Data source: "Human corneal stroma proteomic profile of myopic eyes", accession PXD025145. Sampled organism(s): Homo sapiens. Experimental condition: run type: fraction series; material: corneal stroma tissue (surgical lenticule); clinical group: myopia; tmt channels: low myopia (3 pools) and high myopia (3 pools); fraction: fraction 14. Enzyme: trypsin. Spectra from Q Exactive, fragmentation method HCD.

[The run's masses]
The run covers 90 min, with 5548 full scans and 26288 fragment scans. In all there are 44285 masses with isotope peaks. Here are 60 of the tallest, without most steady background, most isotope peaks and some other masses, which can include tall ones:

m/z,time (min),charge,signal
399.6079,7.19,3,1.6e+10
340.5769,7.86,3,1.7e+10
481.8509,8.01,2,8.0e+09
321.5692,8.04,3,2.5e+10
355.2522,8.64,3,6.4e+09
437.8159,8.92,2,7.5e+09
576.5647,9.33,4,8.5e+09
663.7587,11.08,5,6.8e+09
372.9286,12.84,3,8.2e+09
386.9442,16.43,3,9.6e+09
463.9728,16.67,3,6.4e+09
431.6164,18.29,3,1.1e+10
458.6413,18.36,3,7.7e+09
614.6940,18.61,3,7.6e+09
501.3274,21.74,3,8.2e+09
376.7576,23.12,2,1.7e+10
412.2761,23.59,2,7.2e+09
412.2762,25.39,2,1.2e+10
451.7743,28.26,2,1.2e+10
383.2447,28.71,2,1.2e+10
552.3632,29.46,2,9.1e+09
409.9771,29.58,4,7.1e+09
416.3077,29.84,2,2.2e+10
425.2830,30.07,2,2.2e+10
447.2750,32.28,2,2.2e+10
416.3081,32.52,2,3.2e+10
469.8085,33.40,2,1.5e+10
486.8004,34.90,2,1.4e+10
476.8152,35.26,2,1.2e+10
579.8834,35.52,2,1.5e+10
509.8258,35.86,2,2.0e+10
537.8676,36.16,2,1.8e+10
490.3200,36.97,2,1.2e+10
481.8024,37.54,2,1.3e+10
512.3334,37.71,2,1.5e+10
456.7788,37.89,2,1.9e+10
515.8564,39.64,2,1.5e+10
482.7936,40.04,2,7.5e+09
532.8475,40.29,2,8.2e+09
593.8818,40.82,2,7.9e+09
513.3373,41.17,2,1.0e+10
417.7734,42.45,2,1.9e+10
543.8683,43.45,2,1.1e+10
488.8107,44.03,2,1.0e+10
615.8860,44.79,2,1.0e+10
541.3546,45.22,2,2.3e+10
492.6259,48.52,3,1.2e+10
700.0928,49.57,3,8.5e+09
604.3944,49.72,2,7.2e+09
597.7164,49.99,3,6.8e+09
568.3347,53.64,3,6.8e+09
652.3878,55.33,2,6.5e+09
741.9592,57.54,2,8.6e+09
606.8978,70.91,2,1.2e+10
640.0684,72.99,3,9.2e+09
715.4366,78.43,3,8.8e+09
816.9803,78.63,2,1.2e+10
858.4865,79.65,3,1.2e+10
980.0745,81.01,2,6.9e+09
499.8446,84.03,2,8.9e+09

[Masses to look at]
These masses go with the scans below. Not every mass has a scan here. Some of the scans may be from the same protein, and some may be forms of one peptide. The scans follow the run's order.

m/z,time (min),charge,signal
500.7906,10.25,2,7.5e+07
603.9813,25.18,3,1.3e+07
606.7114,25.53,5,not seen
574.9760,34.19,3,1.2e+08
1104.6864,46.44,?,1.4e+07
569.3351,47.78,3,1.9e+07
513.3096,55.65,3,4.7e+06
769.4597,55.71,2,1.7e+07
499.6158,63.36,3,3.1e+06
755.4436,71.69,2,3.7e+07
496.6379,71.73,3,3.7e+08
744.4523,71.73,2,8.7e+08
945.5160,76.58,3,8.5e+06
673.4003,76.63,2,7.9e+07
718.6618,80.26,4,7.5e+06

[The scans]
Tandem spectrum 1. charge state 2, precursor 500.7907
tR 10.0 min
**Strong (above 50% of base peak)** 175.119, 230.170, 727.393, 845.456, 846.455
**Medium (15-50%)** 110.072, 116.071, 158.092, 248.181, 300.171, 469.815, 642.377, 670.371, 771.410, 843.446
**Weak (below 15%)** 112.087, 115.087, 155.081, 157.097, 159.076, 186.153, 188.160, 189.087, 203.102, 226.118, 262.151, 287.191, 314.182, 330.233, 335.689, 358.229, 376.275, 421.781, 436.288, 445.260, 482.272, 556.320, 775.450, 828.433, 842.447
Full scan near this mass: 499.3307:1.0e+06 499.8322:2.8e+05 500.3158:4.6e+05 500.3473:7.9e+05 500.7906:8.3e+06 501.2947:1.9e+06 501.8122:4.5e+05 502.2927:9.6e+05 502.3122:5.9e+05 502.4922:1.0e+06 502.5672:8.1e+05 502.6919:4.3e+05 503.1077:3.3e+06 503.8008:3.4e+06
What it could be:
1. (+229.16)-GASGPAGVR, probability 99%
Protein: Collagen alpha-2(I) chain (COL1A2, P08123)
Matched peaks:
mz,ion
112.087,imm. R-NH3
158.092,y1-NH3
175.119,y1
226.118,int(GPA)
230.170,intact tag
287.191,b1
314.182,y3-NH3
330.233,a2
358.229,b2
445.260,b3
482.272,y5-NH3
556.320,y6
642.377,a6
670.371,b6
727.393,b7

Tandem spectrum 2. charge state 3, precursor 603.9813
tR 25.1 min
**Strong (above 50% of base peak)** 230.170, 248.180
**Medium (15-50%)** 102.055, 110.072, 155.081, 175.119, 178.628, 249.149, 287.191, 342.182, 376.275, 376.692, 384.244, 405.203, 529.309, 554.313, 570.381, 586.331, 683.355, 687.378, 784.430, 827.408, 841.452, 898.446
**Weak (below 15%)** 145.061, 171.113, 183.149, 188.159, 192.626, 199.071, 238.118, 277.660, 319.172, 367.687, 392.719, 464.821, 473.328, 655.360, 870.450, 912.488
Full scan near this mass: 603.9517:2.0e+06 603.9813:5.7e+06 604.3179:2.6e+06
What it could be:
1. (+229.16)-GPP(+15.99)GESGAAGPTGPIGSR, probability 75%
Protein: Collagen alpha-2(I) chain (COL1A2, P08123), if the peptide is right
Matched peaks:
mz,ion
102.055,imm. E
145.061,int(SG)
155.081,int(GP)
171.113,int(IG)
175.119,y1
230.170,intact tag
287.191,b1
319.172,y3
384.244,b2
392.719,y8++
529.309,y5
554.313,b4
586.331,y6
655.360,a5
683.355,b5
687.378,y7
784.430,y8
827.408,b7
841.452,y9
870.450,a8
898.446,b8
912.488,y10

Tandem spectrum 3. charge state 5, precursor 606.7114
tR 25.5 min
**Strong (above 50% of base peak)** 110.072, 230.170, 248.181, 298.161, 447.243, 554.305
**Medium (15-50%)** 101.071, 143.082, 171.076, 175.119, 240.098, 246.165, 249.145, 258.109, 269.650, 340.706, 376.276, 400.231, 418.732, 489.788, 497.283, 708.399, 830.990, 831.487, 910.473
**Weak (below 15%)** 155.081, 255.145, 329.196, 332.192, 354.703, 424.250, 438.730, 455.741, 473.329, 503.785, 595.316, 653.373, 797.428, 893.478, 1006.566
What it could be:
1. (+229.16)-GHNGLQGLP(+15.99)GIAGHHGDQGAP(+15.99)GSVGPAGPR, probability 60%
Protein: Collagen alpha-2(I) chain (COL1A2, P08123), if the peptide is right
Matched peaks:
mz,ion
101.071,imm. Q
110.072,imm. H
143.082,int(P(+15.99)G-CO)
155.081,int(GP)
171.076,int(P(+15.99)G)
175.119,y1
230.170,intact tag
240.098,int(P(+15.99)GS-H2O)
249.145,y5++
255.145,y2-NH3
258.109,int(P(+15.99)GS)
269.650,b3++
298.161,b4++
329.196,y3
354.703,b5++
400.231,y4
418.732,b6++
424.250,b2
438.730,b7-NH3++
447.243,b7++
455.741,y10++
497.283,y5
503.785,b8++
554.305,y6
595.316,b4
653.373,y7
708.399,b5
797.428,y9
893.478,b7
910.473,y10
1006.566,b8

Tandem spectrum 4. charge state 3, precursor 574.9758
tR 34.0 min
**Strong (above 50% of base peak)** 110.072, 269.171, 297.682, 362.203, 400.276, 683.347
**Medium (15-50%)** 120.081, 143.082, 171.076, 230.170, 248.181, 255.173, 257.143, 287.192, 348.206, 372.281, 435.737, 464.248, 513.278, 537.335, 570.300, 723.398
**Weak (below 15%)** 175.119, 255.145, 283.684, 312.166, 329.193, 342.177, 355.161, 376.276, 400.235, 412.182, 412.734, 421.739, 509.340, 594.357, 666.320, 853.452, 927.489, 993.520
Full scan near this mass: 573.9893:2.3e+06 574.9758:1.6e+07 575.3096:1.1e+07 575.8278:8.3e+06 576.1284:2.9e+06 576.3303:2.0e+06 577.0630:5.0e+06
What it could be:
1. (+229.16)-GLHGEFGLP(+15.99)GP(+15.99)AGPR, probability 90%
Protein: Collagen alpha-2(I) chain (COL1A2, P08123)
Matched peaks:
mz,ion
110.072,imm. H
120.081,imm. F
143.082,int(P(+15.99)G-CO)
171.076,int(P(+15.99)G)
175.119,y1
230.170,intact tag
255.145,y2-NH3
257.143,y5++
269.171,b3++
287.192,b1
297.682,b4++
312.166,y3-NH3
329.193,y3
342.177,y7++
355.161,int(P(+15.99)GP(+15.99)A)
362.203,b5++
372.281,a2
400.235,y4
400.276,b2
412.182,int(P(+15.99)GP(+15.99)AG)
435.737,b6++
464.248,b7++
509.340,a3
513.278,y5
537.335,b3
570.300,y6
594.357,b4
666.320,y7-NH3
683.347,y7
723.398,b5
853.452,y9
927.489,b7

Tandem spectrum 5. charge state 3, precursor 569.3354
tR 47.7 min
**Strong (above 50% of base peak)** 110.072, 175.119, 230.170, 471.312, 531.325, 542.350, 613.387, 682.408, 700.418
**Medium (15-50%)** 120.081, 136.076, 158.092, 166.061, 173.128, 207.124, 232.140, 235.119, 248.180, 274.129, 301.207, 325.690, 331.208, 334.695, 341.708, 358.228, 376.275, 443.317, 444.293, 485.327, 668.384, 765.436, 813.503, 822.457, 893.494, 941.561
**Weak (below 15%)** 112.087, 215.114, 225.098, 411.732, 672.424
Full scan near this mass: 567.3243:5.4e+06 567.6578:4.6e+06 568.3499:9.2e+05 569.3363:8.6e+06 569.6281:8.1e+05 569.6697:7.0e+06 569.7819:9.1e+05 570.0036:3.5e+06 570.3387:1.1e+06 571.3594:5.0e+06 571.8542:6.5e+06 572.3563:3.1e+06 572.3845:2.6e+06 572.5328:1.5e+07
What it could be:
1. (+229.16)-AGLAASLAGPHSIVGR, probability 99%
Protein: Extracellular superoxide dismutase [Cu-Zn] (SOD3, P08294)
Matched peaks:
mz,ion
110.072,imm. H
112.087,imm. R-NH3
158.092,y1-NH3
175.119,y1
207.124,int(PH-CO)
215.114,y2-NH3
225.098,int(HS)
230.170,intact tag
232.140,y2
235.119,int(PH)
301.207,b1
325.690,y6-H2O++
331.208,y3
334.695,y6++
358.228,b2
411.732,y8++
443.317,a3
444.293,y4
471.312,b3
531.325,y5
542.350,b4
613.387,b5
668.384,y6
672.424,a6
682.408,b6-H2O
700.418,b6
765.436,y7
813.503,b7
822.457,y8
893.494,y9
941.561,b9

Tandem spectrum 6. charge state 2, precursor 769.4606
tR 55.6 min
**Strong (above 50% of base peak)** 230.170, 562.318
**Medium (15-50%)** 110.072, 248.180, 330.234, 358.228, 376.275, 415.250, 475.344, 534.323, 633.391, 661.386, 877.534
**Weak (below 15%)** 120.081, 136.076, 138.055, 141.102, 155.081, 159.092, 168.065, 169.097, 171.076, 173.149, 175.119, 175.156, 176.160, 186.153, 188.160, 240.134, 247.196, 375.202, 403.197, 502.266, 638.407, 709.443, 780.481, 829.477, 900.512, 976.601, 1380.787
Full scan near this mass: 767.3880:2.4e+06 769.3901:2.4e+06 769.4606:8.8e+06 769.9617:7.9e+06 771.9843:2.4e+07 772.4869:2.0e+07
What it could be:
1. (+229.16)-QGFVPAAYVK(+229.16), probability 99%
Protein: Spectrin alpha chain, non-erythrocytic 1 (SPTAN1, Q13813)
Matched peaks:
mz,ion
120.081,imm. F
136.076,imm. Y
141.102,int(PA-CO)
169.097,int(PA)
230.170,intact tag
240.134,int(PAA)
330.234,a1
358.228,b1
376.275,y1
403.197,int(PAAY)
415.250,b2
475.344,y2
502.266,int(PAAYV)
534.323,a3
562.318,b3
633.391,a4
638.407,y3
661.386,b4
709.443,y4
780.481,y5
829.477,b6
877.534,y6
900.512,b7
976.601,y7

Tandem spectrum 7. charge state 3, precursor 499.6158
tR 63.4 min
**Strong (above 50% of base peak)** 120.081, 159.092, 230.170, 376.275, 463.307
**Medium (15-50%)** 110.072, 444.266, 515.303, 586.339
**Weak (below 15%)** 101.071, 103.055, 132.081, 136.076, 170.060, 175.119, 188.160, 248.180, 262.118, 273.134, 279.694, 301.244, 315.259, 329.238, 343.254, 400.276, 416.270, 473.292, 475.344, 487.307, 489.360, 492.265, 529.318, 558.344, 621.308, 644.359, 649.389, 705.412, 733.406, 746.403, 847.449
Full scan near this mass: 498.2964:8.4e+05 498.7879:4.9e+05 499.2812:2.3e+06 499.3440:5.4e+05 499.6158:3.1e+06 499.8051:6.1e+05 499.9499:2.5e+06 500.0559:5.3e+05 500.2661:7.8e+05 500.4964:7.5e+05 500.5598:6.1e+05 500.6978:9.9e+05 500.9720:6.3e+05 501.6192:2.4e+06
What it could be:
1. (+229.16)-VDAAFNWSK(+229.16) at M+1, probability 99%
Protein: 72 kDa type IV collagenase (MMP2, P08253)
Matched peaks:
mz,ion
120.081,imm. F
159.092,imm. W
230.170,intact tag
262.118,int(FN)
301.244,a1
329.238,b1
376.275,y1
416.270,a2
444.266,b2
463.307,y2
487.307,a3
515.303,b3
558.344,a4
586.339,b4
649.389,y3
705.412,a5
733.406,b5
746.403,y4-NH3
847.449,b6

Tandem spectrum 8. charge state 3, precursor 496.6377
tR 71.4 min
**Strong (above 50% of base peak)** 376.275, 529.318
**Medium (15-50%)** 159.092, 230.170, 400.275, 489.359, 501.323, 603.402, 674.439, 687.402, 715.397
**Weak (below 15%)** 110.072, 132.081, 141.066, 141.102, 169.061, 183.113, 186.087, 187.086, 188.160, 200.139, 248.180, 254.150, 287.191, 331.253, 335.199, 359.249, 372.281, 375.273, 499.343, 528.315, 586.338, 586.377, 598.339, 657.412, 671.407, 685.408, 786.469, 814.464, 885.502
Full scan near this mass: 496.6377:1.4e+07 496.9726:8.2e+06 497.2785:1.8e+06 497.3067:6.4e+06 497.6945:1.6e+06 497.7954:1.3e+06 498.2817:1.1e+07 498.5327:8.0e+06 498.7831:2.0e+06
What it could be:
1. (+229.16)-GLEWVANIK(+229.16), probability 99%
Protein: Immunoglobulin heavy variable 3-7 (IGHV3-7, P01780)
Matched peaks:
mz,ion
159.092,imm. W
186.087,int(AN)
230.170,intact tag
287.191,b1
359.249,y1-NH3
372.281,a2
376.275,y1
400.275,b2
489.359,y2
501.323,a3
529.318,b3
586.377,y3-NH3
603.402,y3
657.412,y4-NH3
674.439,y4
687.402,a4
715.397,b4
786.469,a5
814.464,b5
885.502,b6

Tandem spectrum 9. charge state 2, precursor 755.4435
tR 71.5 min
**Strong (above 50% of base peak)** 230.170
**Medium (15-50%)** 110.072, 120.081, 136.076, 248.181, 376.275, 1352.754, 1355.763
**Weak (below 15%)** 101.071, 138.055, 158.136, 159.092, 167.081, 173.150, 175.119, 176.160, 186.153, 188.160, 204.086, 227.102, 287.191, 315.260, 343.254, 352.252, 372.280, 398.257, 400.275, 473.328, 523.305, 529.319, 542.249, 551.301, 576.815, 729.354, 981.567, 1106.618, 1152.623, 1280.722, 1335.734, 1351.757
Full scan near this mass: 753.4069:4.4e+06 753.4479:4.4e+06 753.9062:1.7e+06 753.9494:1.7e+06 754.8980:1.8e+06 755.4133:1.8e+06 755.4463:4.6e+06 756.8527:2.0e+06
What it could be: unidentified

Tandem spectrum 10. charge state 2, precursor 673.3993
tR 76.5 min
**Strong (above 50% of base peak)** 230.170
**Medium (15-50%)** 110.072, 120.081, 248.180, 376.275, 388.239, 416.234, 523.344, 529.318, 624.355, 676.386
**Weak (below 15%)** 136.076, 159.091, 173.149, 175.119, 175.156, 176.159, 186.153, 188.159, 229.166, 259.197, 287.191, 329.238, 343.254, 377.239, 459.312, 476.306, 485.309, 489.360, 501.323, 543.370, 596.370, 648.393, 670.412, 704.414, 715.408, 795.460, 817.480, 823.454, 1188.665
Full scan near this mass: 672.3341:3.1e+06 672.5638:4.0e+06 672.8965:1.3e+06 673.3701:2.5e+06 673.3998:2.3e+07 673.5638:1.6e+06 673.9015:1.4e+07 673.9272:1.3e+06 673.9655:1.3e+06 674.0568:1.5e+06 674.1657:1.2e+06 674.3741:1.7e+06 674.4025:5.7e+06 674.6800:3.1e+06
What it could be:
1. (+229.16)-GEIFFFK(+229.16), probability 98%
Protein: 72 kDa type IV collagenase (MMP2, P08253) (or a close relative)
Matched peaks:
mz,ion
120.081,imm. F
230.170,intact tag
259.197,a1
287.191,b1
376.275,y1
388.239,a2
416.234,b2
501.323,a3
523.344,y2
529.318,b3
648.393,a4
670.412,y3
676.386,b4
795.460,a5
817.480,y4
823.454,b5

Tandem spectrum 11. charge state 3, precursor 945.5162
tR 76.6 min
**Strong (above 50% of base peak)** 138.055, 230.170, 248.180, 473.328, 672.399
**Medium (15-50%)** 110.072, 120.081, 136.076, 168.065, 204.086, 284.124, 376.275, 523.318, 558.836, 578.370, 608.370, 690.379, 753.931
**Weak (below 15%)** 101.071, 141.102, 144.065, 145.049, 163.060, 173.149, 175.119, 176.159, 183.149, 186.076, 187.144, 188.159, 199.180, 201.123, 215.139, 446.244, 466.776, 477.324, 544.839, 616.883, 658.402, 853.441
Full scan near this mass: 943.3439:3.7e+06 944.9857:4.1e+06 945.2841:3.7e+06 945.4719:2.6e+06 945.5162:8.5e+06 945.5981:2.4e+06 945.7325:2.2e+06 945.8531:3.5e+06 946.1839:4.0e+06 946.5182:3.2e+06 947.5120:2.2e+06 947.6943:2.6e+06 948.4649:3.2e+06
What it could be:
1. (+229.16)-TDK(+229.16)ELAVQYLNTFYGC(+57.02)PK(+229.16), probability 99%
Protein: 72 kDa type IV collagenase (MMP2, P08253)
Matched peaks:
mz,ion
101.071,imm. Q
120.081,imm. F
136.076,imm. Y
230.170,intact tag
376.275,y1
446.244,b2
466.776,b4++
473.328,y2
523.318,b5++
558.836,b6++
608.370,b7++
672.399,b8++
690.379,y4
753.931,b9++
853.441,y5

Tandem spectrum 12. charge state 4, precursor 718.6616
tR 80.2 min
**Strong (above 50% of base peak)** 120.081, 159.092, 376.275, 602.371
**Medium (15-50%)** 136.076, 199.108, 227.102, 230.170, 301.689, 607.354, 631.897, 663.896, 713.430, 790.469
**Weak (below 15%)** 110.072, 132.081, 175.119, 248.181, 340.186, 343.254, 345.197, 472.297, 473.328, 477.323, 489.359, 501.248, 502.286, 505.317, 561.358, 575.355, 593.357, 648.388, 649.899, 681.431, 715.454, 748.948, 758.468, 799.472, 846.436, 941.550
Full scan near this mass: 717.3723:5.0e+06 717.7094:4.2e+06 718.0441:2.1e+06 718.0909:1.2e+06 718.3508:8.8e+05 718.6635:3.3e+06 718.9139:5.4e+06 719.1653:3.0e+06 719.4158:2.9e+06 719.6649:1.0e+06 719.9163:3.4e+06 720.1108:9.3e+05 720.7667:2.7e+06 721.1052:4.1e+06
What it could be:
1. (+229.16)-DK(+229.16)PM(+15.99)GPLLVATFWPELPEK(+229.16), probability 99%
Protein: 72 kDa type IV collagenase (MMP2, P08253)
Matched peaks:
mz,ion
120.081,imm. F
159.092,imm. W
199.108,int(PE-CO)
227.102,int(PE)
230.170,intact tag
301.689,y3++
340.186,int(PEL)
345.197,b1
376.275,y1
502.286,b5++
505.317,y2
602.371,y3
607.354,b7++
663.896,b8++
713.430,b9++
715.454,y4
748.948,b10++
790.469,b11-H2O++
799.472,b11++
941.550,y6

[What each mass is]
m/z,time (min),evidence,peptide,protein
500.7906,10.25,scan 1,(+229.16)-GASGPAGVR,COL1A2
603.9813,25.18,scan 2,(+229.16)-GPP(+15.99)GESGAAGPTGPIGSR (uncertain),"COL1A2, if the peptide is right"
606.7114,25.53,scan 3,(+229.16)-GHNGLQGLP(+15.99)GIAGHHGDQGAP(+15.99)GSVGPAGPR (uncertain),"COL1A2, if the peptide is right"
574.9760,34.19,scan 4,(+229.16)-GLHGEFGLP(+15.99)GP(+15.99)AGPR,COL1A2
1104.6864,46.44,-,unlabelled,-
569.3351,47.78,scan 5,(+229.16)-AGLAASLAGPHSIVGR,SOD3
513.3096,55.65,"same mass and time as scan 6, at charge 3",(+229.16)-QGFVPAAYVK(+229.16),SPTAN1
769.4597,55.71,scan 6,(+229.16)-QGFVPAAYVK(+229.16),SPTAN1
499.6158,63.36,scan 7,(+229.16)-VDAAFNWSK(+229.16) at M+1,MMP2
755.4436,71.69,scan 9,unlabelled,-
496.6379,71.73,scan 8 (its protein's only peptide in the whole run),(+229.16)-GLEWVANIK(+229.16),IGHV3-7 (rests on one peptide)
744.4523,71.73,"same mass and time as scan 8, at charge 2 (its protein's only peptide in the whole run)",(+229.16)-GLEWVANIK(+229.16),IGHV3-7 (rests on one peptide)
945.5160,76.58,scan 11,(+229.16)-TDK(+229.16)ELAVQYLNTFYGC(+57.02)PK(+229.16),MMP2
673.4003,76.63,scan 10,(+229.16)-GEIFFFK(+229.16),MMP2 (or a close relative)
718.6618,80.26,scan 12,(+229.16)-DK(+229.16)PM(+15.99)GPLLVATFWPELPEK(+229.16),MMP2

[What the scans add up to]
- Scans 1 and 4: 2 peptides of Collagen alpha-2(I) chain (COL1A2, P08123). These scans cover residues 424-432 and 574-588 of its 1366 residues. Scans 2 and 3 may belong here too.
- Scans 7, 10, 11 and 12: 4 peptides of 72 kDa type IV collagenase (MMP2, P08253). These scans cover residues 45-62, 483-489, 501-519 and 568-576 of its 660 residues. 1 of the peptides could also come from a close relative.